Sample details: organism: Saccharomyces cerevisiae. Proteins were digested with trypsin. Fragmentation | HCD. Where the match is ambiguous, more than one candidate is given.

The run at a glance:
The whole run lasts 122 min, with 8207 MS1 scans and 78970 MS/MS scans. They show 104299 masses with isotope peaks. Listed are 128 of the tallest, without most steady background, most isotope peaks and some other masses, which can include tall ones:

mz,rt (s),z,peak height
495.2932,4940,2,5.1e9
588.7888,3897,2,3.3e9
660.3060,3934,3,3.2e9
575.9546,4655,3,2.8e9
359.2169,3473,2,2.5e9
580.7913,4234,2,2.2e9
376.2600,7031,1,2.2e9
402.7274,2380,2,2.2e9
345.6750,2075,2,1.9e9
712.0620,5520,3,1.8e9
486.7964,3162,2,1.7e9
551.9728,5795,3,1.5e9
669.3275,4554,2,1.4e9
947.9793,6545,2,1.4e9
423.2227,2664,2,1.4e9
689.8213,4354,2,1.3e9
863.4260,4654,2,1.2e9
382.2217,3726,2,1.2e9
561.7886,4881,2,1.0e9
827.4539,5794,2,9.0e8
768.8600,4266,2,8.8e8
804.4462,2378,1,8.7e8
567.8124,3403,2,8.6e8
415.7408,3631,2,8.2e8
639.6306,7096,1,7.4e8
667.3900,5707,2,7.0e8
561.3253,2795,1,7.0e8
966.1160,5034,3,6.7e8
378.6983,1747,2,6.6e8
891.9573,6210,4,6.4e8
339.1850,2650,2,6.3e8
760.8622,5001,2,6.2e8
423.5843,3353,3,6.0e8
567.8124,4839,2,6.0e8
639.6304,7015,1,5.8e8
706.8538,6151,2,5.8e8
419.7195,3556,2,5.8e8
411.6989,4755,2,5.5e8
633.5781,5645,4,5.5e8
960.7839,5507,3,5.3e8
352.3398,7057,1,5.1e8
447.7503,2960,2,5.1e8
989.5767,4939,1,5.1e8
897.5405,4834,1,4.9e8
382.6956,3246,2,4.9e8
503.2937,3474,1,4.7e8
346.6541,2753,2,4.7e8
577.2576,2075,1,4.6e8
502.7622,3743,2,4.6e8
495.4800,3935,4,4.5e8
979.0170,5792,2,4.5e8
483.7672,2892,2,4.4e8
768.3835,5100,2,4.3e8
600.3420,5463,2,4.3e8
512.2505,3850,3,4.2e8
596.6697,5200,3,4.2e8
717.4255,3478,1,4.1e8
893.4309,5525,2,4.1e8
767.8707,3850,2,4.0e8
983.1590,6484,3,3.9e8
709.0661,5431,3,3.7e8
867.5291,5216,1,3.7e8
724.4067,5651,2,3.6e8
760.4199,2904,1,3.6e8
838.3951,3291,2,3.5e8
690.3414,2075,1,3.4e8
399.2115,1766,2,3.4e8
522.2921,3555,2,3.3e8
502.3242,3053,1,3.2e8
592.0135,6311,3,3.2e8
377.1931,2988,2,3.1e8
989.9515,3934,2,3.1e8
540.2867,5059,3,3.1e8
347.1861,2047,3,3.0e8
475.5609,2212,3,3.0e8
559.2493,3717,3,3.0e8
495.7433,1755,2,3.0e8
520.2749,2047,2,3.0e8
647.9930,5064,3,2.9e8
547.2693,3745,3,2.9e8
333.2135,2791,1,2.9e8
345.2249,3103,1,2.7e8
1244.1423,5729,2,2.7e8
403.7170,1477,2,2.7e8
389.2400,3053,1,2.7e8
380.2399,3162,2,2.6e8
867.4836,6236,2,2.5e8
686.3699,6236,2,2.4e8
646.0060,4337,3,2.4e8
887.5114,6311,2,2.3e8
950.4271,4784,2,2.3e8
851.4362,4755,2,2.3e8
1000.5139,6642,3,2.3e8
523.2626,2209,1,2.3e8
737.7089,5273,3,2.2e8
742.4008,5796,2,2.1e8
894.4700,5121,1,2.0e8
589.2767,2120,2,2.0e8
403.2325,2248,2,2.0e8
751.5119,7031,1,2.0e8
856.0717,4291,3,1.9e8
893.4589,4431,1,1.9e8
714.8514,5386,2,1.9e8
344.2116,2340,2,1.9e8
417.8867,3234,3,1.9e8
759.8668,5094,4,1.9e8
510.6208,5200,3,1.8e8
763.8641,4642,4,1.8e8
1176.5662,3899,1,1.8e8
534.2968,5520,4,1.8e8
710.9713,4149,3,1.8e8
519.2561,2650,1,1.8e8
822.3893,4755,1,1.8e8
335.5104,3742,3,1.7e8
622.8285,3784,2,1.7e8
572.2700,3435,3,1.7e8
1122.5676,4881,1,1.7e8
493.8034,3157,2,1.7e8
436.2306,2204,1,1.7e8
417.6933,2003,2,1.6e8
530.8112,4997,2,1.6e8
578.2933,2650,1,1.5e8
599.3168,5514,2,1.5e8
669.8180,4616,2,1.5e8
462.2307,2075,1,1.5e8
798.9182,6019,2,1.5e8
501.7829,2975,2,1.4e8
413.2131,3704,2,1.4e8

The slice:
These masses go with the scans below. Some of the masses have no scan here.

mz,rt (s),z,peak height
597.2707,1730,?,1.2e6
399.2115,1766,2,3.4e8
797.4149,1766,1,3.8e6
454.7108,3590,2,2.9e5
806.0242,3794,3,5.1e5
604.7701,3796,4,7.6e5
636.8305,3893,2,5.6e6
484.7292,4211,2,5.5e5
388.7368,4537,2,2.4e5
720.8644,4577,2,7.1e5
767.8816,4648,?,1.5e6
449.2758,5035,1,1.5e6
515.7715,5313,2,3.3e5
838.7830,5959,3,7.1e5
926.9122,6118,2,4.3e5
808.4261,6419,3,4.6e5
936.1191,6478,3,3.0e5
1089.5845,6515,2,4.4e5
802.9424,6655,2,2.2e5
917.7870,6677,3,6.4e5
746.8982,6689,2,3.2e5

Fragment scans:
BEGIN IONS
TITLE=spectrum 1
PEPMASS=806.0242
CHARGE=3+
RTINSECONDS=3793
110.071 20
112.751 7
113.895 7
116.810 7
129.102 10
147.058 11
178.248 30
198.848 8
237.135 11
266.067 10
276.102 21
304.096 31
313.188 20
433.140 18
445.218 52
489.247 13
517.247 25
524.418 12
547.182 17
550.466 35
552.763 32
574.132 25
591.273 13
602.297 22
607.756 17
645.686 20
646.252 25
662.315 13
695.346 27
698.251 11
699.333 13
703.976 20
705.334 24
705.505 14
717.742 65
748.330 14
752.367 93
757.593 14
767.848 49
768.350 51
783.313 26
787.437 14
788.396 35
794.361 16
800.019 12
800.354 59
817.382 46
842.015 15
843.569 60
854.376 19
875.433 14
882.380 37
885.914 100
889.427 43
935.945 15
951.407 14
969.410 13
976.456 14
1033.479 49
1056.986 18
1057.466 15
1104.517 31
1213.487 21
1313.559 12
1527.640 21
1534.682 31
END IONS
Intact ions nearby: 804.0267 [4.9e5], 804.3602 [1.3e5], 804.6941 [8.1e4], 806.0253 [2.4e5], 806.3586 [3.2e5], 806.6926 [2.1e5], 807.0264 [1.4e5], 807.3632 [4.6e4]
What each peak is:
695.346 y6+
752.367 y7+
889.427 y8+
445.218 y8++
976.456 y9+
1033.479 y10+
517.247 y10++
1104.517 y11+
552.763 y11++
602.297 y12++
1534.682 y15+
767.848 y15++
817.382 y16++
885.914 y17++
1056.986 y20++
304.096 b2+
433.140 b3+
547.182 b4+
646.252 b5+
783.313 b6+
882.380 b7+
969.410 b8+
1213.487 b10+
1527.640 b14+
951.407 b8-H2O+
147.058 a1+
276.102 a2+
800.019 parent-H2O+++
800.354 parent-NH3+++
237.135 internal VH
110.071 Imm-H
768.350 y15++ 13C
Peptide candidates:
* C[+71.0371]EENVHVSEDVAGSHGSFTNAR	very likely

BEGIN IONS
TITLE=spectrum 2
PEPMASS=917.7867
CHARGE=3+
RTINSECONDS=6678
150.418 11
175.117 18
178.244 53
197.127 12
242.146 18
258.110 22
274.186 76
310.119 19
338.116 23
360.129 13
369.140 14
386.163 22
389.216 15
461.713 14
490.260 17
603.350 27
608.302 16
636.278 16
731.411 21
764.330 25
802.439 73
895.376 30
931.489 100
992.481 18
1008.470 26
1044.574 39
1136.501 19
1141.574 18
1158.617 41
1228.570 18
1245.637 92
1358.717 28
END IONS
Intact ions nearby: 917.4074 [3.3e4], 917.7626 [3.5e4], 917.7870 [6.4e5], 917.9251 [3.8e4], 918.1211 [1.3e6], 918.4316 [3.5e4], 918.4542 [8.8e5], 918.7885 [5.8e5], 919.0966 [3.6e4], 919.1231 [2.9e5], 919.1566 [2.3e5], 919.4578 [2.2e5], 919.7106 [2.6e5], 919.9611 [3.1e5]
What each peak is:
175.117 y1+
274.186 y2+
389.216 y3+
490.260 y4+
603.350 y5+
731.411 y6+
802.439 y7+
931.489 y8+
1044.574 y9+
1158.617 y10+
1245.637 y11+
1358.717 y12+
338.116 b2+
636.278 b5+
764.330 b6+
895.376 b7+
1008.470 b8+
1136.501 b9+
1141.574 y10-NH3+
310.119 a2+
386.163 internal QEQ
Peptide candidates:
* YC[+71.0371]GQLQMIQEQISNLEAQITDVR	very likely

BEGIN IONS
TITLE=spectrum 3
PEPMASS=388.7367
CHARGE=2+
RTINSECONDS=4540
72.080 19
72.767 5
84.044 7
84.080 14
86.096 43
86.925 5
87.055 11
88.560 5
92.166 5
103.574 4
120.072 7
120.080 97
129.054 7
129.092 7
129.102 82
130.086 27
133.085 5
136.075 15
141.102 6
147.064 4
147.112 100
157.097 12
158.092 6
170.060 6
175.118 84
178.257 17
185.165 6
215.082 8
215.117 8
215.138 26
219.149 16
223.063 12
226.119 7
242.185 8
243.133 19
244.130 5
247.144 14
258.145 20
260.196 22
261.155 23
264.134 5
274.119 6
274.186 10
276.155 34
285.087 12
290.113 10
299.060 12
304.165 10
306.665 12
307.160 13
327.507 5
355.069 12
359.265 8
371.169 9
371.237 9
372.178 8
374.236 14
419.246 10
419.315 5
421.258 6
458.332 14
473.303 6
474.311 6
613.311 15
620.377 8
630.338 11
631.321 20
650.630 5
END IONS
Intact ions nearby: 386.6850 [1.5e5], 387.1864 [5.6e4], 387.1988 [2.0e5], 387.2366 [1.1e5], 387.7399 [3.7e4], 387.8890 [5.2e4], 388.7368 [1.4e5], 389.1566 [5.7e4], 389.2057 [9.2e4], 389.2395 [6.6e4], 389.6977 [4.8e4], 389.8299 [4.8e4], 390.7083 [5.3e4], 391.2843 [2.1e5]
What each peak is:
147.112 y1+
261.155 y2+
374.236 y3+
473.303 y4+
620.377 y5+
157.097 b2+
304.165 b3+
130.086 y1-NH3+
244.130 y2-NH3+
129.102 a2+
219.149 internal VF-CO
247.144 internal VF
72.080 Imm-V
84.080 Imm-K-NH3
86.096 Imm-L/I
87.055 Imm-N
120.080 Imm-F
Peptide candidates:
* GVFVLNK	likely

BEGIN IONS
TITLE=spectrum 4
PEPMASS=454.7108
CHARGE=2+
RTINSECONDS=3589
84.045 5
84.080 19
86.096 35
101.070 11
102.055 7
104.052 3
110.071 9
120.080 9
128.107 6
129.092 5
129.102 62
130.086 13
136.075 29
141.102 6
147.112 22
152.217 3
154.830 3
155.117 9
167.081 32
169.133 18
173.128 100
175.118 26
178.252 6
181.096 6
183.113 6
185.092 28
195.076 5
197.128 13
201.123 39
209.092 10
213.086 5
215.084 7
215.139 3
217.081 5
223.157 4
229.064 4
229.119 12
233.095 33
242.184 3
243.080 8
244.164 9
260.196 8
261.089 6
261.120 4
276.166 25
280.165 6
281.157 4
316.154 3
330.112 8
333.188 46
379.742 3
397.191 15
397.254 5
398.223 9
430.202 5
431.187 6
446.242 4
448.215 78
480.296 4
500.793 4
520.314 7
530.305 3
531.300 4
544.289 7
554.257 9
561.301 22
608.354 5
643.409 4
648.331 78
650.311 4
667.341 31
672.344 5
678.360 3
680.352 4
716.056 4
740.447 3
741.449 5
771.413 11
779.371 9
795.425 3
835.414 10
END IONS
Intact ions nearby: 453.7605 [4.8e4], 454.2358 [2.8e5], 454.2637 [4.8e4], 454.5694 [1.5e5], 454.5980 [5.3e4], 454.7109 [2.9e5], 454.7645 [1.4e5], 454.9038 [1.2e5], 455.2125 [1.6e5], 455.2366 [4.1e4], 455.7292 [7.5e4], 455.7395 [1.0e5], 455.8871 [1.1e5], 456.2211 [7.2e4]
What each peak is:
175.118 y1+
333.188 y3+
448.215 y4+
561.301 y5+
648.331 y6+
779.371 y7+
261.089 b2+
430.202 y4-H2O+
431.187 y4-NH3+
316.154 y6-NH3++
243.080 b2-H2O+
330.112 b3-H2O+
102.055 a1+
233.095 a2+
84.045 Imm-E-H2O
86.096 Imm-L/I
104.052 Imm-M
Peptide candidates:
* EMSLDSAR	near certain

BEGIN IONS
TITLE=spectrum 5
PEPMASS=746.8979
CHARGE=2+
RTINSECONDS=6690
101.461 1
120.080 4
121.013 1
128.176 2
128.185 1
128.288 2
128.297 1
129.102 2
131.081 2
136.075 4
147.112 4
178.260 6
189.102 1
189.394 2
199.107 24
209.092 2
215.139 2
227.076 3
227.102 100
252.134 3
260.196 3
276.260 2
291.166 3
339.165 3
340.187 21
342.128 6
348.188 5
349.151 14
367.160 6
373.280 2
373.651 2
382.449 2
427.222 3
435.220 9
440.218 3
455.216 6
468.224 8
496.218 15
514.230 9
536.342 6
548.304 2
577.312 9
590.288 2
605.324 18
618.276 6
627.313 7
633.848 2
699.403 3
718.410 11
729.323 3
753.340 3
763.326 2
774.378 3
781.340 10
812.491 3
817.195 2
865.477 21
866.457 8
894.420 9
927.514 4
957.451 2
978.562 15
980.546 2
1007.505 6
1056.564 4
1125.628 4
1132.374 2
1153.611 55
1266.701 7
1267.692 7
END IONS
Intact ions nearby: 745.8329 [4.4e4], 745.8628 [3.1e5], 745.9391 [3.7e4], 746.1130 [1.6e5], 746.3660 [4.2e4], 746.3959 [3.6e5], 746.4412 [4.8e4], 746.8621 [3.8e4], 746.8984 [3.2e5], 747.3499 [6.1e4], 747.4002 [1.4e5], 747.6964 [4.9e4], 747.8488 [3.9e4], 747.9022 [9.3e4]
What each peak is:
147.112 y1+
260.196 y2+
373.280 y3+
536.342 y4+
699.403 y5+
812.491 y6+
927.514 y7+
1056.564 y8+
1153.611 y9+
577.312 y9++
1266.701 y10+
633.848 y10++
227.102 b2+
340.187 b3+
957.451 b8+
129.102 y1-H2O+
209.092 b2-H2O+
199.107 a2+
342.128 internal PED
440.218 internal LYY
455.216 internal IPED
618.276 internal PEDLY
781.340 internal PEDLYY
136.075 Imm-Y
Peptide candidates:
* PEIPEDLYYLIK	near certain

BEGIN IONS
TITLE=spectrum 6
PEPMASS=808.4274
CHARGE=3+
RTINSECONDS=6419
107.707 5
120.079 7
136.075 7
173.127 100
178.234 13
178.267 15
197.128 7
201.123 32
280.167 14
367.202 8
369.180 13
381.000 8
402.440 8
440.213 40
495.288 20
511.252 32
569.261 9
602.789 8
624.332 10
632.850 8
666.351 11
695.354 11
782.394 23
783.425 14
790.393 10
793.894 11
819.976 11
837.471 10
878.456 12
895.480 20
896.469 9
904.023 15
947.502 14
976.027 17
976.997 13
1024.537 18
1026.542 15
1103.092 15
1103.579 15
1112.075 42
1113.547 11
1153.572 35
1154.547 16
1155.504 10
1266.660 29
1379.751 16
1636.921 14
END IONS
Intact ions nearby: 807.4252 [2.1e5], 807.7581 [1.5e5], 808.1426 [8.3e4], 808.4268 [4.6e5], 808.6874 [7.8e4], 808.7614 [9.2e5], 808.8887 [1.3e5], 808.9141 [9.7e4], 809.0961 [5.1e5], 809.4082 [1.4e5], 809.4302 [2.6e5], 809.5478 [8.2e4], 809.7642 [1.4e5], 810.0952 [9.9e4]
What each peak is:
495.288 y4+
624.332 y5+
782.394 y7+
895.480 y8+
1024.537 y9+
1153.572 y10+
1266.660 y11+
1379.751 y12+
947.502 y18++
976.027 y19++
1026.542 y20++
1112.075 y23++
201.123 b2+
878.456 y8-NH3+
1103.092 y23-H2O++
1103.579 y23-NH3++
173.127 a2+
136.075 Imm-Y
Peptide candidates:
* SLGGGTGSGLGSLLLEELSAEYGKK	near certain

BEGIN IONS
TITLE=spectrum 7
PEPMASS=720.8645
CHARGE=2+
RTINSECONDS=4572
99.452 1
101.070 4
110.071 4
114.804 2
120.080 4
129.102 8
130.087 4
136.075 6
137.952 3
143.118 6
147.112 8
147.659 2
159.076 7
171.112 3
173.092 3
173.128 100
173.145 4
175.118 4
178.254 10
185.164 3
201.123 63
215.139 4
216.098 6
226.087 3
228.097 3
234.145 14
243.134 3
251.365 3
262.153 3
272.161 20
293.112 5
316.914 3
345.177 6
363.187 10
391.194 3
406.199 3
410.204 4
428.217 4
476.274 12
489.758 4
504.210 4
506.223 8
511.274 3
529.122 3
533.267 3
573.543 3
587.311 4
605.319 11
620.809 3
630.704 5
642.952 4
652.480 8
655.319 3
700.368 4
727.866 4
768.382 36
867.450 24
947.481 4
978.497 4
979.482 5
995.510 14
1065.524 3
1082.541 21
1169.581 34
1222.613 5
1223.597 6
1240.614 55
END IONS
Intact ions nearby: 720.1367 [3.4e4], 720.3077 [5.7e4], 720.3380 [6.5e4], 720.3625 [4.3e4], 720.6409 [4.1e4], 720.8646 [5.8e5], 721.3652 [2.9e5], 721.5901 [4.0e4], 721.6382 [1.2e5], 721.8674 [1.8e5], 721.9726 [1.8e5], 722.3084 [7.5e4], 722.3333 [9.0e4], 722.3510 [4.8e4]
What each peak is:
147.112 y1+
234.145 y2+
363.187 y3+
476.274 y4+
605.319 y5+
768.382 y6+
867.450 y7+
995.510 y8+
1082.541 y9+
1169.581 y10+
1240.614 y11+
620.809 y11++
201.123 b2+
272.161 b3+
129.102 y1-H2O+
130.087 y1-NH3+
345.177 y3-H2O+
587.311 y5-H2O+
978.497 y8-NH3+
1065.524 y9-NH3+
533.267 y9-NH3++
1222.613 y11-H2O+
1223.597 y11-NH3+
428.217 b5-H2O+
173.128 a2+
159.076 internal AS
215.139 internal EL-CO
216.098 internal SQ
243.134 internal EL
293.112 internal YE
406.199 internal YEL
101.070 Imm-Q
136.075 Imm-Y
Peptide candidates:
* SIASSQVYELESK	near certain

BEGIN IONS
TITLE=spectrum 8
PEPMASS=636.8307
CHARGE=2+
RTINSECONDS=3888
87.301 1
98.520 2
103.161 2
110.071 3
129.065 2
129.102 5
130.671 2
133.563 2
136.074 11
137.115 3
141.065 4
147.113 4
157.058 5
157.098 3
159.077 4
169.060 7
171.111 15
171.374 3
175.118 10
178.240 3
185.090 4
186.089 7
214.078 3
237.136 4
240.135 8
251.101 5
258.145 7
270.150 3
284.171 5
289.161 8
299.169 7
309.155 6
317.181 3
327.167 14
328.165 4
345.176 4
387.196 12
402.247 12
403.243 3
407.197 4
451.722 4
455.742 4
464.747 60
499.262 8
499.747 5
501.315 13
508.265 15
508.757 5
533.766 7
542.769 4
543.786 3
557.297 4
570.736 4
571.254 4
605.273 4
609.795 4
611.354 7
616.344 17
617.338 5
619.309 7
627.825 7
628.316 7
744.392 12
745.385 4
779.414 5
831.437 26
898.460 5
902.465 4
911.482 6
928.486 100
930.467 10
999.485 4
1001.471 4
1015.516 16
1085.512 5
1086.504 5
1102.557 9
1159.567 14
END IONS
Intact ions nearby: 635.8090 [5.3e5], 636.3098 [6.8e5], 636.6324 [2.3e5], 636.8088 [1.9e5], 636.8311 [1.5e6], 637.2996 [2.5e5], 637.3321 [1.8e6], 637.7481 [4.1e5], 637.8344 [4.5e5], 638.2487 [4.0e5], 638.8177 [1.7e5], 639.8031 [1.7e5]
What each peak is:
175.118 y1+
289.161 y2+
402.247 y3+
501.315 y4+
616.344 y5+
744.392 y6+
831.437 y7+
928.486 y8+
464.747 y8++
1015.516 y9+
508.265 y9++
1102.557 y10+
1159.567 y11+
171.111 b2+
258.145 b3+
345.176 b4+
455.742 y8-H2O++
499.262 y9-H2O++
499.747 y9-NH3++
1085.512 y10-NH3+
542.769 y10-H2O++
240.135 b3-H2O+
327.167 b4-H2O+
317.181 a4+
627.825 parent-H2O++
628.316 parent-NH3++
Peptide candidates:
* LGSSPSQDVLNR	near certain

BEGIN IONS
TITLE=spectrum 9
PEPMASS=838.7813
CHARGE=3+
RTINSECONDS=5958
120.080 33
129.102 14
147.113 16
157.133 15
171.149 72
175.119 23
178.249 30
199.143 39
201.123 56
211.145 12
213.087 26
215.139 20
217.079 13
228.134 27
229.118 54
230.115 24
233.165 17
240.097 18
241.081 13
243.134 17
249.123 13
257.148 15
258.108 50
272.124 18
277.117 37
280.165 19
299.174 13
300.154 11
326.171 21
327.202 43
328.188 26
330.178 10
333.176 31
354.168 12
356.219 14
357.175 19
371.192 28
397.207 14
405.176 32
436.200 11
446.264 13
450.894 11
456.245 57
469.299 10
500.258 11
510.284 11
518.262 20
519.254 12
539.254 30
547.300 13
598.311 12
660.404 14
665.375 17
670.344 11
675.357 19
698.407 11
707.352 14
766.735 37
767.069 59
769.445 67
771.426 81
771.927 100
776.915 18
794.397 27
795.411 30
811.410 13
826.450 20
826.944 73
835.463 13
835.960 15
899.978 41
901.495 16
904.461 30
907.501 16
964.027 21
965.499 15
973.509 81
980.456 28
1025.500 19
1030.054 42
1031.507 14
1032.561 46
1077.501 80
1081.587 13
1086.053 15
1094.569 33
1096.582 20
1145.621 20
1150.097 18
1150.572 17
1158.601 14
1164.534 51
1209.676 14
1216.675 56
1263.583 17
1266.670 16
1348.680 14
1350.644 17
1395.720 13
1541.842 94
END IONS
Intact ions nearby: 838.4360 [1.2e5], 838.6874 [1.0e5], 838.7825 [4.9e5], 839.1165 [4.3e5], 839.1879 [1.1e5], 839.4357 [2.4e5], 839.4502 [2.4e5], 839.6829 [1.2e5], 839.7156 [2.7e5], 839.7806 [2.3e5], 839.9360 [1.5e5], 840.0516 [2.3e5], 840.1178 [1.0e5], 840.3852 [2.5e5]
What each peak is:
147.113 y1+
333.176 y3+
446.264 y4+
547.300 y5+
660.404 y6+
904.461 y8+
1032.561 y9+
1145.621 y10+
1216.675 y11+
665.375 y12++
1541.842 y14+
771.426 y14++
835.463 y15++
899.978 y16++
1030.054 y18++
1094.569 y19++
1158.601 y20++
199.143 b2+
327.202 b3+
456.245 b4+
973.509 b8+
129.102 y1-H2O+
826.450 y15-H2O++
826.944 y15-NH3++
1086.053 y19-NH3++
1150.097 y20-NH3++
171.149 a2+
300.154 internal DIA
326.171 internal PDI
357.175 internal VQE
371.192 internal QEI
397.207 internal PDIA
405.176 internal FEQ
518.262 internal QEIF
120.080 Imm-F
771.927 y14++ 13C
835.960 y15++ 13C
Peptide candidates:
* VVQEIFEQPDIAIKDEITIGEK	near certain

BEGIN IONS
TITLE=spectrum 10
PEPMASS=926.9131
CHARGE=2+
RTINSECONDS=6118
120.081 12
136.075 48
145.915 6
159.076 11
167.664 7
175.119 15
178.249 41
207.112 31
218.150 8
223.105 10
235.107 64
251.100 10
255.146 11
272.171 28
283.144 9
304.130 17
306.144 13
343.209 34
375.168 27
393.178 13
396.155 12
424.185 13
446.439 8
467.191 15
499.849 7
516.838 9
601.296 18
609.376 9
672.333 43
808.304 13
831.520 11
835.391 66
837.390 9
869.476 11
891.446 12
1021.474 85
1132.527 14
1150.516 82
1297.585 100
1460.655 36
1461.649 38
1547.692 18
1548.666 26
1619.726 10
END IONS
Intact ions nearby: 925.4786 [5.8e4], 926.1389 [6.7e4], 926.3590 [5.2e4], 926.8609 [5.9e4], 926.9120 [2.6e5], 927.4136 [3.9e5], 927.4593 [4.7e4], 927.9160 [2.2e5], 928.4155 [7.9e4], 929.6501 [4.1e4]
What each peak is:
175.119 y1+
272.171 y2+
343.209 y3+
601.296 y5+
672.333 y6+
835.391 y7+
1021.474 y8+
1150.516 y9+
1297.585 y10+
1460.655 y11+
1547.692 y12+
235.107 b2+
306.144 b3+
393.178 b4+
255.146 y2-NH3+
375.168 b4-H2O+
207.112 a2+
159.076 internal AS
120.081 Imm-F
136.075 Imm-Y
1461.649 y11+ 13C
Peptide candidates:
* YAASYFEWYAEEAPR	near certain

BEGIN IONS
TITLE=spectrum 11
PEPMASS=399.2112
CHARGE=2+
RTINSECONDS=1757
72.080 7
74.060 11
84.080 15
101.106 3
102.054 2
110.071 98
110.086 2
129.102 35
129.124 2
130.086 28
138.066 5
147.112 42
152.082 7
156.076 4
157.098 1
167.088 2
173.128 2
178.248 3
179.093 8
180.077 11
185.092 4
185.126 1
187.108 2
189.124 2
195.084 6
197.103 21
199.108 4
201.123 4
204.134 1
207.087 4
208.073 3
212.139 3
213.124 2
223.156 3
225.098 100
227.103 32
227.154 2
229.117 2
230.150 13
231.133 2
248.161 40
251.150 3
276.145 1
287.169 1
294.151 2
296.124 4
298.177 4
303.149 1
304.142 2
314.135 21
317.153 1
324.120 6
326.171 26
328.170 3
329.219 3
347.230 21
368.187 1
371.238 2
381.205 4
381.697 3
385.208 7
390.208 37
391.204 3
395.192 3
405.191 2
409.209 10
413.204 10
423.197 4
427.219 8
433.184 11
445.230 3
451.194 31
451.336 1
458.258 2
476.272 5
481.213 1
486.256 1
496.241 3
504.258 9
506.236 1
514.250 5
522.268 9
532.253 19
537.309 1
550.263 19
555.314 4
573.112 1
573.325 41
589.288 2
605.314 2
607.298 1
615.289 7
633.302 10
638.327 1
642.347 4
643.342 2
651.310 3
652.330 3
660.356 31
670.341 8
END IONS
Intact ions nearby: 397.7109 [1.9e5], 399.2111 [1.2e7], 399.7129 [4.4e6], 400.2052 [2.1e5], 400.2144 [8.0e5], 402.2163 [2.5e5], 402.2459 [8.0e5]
What each peak is:
147.112 y1+
248.161 y2+
347.230 y3+
476.272 y4+
573.325 y5+
287.169 y5++
660.356 y6+
225.098 b2+
451.194 b4+
550.263 b5+
651.310 b6+
129.102 y1-H2O+
130.086 y1-NH3+
230.150 y2-H2O+
231.133 y2-NH3+
329.219 y3-H2O+
458.258 y4-H2O+
555.314 y5-H2O+
642.347 y6-H2O+
207.087 b2-H2O+
304.142 b3-H2O+
433.184 b4-H2O+
532.253 b5-H2O+
633.302 b6-H2O+
317.153 b6-H2O++
197.103 a2+
423.197 a4+
522.268 a5+
390.208 parent-H2O++
157.098 internal SP-CO
173.128 internal VT-CO
185.092 internal SP
199.108 internal PE-CO
201.123 internal VT
227.103 internal PE
229.117 internal EV
296.124 internal SPE-H2O
314.135 internal SPE
326.171 internal PEV
413.204 internal SPEV
427.219 internal PEVT
72.080 Imm-V
74.060 Imm-T
84.080 Imm-K-NH3
101.106 Imm-K
102.054 Imm-E
110.071 Imm-H
Peptide candidates:
* HSPEVTK	near certain

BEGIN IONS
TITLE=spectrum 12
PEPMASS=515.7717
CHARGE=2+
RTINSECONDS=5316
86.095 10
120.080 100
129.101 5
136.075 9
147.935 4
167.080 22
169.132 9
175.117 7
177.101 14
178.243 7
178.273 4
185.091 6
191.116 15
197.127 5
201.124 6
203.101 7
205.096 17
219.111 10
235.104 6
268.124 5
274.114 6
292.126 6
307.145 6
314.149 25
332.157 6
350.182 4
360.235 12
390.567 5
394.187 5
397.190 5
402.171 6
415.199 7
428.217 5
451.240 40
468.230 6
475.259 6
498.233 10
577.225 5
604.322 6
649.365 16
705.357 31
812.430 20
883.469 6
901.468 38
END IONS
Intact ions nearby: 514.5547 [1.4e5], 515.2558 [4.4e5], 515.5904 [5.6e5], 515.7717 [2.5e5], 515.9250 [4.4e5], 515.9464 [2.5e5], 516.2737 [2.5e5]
What each peak is:
649.365 y6+
812.430 y7+
883.469 y8+
219.111 b2+
129.101 y1-H2O+
191.116 a2+
292.126 internal AYG
86.095 Imm-L/I
120.080 Imm-F
136.075 Imm-Y
Peptide candidates:
* FAYGGLQFK	toss-up

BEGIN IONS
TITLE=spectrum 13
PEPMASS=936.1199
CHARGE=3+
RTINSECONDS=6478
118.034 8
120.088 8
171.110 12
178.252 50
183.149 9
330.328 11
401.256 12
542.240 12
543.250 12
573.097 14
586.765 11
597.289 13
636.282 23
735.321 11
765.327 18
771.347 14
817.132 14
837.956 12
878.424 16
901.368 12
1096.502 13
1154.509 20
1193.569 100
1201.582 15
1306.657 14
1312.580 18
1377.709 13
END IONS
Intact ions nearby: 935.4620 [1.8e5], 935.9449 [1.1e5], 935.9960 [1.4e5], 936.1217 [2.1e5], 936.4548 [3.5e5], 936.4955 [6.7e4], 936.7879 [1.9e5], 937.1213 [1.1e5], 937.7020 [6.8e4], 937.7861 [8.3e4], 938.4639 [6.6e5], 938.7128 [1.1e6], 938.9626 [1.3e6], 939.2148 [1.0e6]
What each peak is:
636.282 y6+
765.327 y7+
878.424 y8+
1096.502 y10+
1193.569 y11+
597.289 y11++
1306.657 y12+
1377.709 y13+
771.347 b8+
1154.509 b11-H2O+
1312.580 b13-H2O+
Peptide candidates:
* SAPDETAVC[+71.0371]NLASVALPAFIETSEDGK	very likely

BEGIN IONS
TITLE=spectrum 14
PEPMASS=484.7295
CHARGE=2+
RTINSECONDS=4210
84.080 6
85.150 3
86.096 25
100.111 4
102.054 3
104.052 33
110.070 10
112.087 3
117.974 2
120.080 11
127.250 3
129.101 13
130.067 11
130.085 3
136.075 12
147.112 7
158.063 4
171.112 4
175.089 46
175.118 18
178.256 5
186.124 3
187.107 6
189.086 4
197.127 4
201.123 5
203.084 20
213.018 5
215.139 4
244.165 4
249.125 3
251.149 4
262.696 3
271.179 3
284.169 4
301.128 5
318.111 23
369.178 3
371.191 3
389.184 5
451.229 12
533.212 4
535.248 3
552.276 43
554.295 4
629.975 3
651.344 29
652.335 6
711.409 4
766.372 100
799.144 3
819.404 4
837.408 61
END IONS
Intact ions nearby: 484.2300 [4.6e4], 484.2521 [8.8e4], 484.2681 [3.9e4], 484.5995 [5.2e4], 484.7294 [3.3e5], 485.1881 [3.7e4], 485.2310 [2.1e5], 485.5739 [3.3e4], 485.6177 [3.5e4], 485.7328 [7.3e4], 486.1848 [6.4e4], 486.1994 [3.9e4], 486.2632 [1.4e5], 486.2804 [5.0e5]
What each peak is:
175.118 y1+
451.229 y3+
552.276 y4+
651.344 y5+
766.372 y6+
837.408 y7+
203.084 b2+
318.111 b3+
535.248 y4-NH3+
819.404 y7-H2O+
175.089 a2+
201.123 internal VT
249.125 internal TF
102.054 Imm-E
104.052 Imm-M
112.087 Imm-R-NH3
120.080 Imm-F
Peptide candidates:
* MADVTFER	near certain

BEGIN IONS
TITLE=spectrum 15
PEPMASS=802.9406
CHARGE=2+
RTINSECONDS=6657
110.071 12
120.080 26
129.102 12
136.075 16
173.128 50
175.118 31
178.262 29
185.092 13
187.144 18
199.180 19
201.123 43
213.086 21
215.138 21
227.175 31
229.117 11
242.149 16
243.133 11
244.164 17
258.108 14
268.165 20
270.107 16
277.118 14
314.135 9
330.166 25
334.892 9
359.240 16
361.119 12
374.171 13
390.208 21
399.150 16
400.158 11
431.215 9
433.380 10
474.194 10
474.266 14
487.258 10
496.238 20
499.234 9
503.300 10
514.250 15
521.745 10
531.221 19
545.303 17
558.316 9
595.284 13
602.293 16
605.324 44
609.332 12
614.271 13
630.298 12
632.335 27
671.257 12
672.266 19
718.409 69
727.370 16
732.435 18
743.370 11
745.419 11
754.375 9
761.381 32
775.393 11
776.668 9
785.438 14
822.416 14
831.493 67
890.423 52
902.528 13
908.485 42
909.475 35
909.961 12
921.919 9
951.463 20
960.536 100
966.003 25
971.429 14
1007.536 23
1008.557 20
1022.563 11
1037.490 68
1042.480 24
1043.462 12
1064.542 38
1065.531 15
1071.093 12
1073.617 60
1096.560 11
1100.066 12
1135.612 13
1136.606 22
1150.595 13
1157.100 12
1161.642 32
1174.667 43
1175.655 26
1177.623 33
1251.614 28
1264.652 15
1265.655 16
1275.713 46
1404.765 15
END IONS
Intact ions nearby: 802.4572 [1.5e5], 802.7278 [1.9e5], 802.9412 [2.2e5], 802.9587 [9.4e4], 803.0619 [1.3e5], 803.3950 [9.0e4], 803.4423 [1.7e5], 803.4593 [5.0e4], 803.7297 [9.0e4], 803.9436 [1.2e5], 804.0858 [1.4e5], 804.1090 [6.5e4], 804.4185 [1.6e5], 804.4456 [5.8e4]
What each peak is:
175.118 y1+
605.324 y5+
718.409 y6+
831.493 y7+
960.536 y8+
1073.617 y9+
1174.667 y10+
1275.713 y11+
1404.765 y12+
201.123 b2+
330.166 b3+
431.215 b4+
514.250 b5-H2O+
173.128 a2+
Peptide candidates:
* SLETTLEIISEITR	near certain

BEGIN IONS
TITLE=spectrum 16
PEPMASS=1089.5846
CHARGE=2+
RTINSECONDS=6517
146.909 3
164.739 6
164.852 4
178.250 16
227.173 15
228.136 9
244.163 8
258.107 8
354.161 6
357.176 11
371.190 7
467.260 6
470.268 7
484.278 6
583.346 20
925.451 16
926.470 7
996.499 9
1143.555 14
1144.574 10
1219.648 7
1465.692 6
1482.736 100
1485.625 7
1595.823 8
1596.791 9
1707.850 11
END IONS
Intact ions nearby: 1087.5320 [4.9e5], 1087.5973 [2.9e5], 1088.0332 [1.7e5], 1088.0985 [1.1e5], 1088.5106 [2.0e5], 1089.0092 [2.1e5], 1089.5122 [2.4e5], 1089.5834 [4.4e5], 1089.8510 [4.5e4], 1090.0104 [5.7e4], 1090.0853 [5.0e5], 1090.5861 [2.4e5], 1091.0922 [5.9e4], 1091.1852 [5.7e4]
What each peak is:
925.451 y7+
996.499 y8+
1143.555 y9+
1482.736 y12+
1595.823 y13+
227.173 b2+
583.346 b5+
1465.692 y12-NH3+
1707.850 y14-NH3+
228.136 internal VQ
258.107 internal QE
357.176 internal VQE
371.190 internal QEI
Peptide candidates:
* LLVQEIPLEFAPFQYTNR	very likely

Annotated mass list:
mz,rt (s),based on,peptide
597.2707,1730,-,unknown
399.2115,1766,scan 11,HSPEVTK
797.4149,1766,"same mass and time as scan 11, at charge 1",HSPEVTK
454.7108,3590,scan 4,EMSLDSAR
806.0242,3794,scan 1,C[+71.0371]EENVHVSEDVAGSHGSFTNAR
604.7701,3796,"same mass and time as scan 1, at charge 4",C[+71.0371]EENVHVSEDVAGSHGSFTNAR
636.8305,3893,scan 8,LGSSPSQDVLNR
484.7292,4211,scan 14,MADVTFER
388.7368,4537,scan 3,GVFVLNK (uncertain)
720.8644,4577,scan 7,SIASSQVYELESK
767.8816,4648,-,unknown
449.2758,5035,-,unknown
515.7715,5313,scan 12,FAYGGLQFK (uncertain)
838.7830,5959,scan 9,VVQEIFEQPDIAIKDEITIGEK
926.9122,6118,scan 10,YAASYFEWYAEEAPR
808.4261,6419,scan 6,SLGGGTGSGLGSLLLEELSAEYGKK
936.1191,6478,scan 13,SAPDETAVC[+71.0371]NLASVALPAFIETSEDGK
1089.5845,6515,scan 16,LLVQEIPLEFAPFQYTNR
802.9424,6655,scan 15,SLETTLEIISEITR
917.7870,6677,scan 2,YC[+71.0371]GQLQMIQEQISNLEAQITDVR
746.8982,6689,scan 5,PEIPEDLYYLIK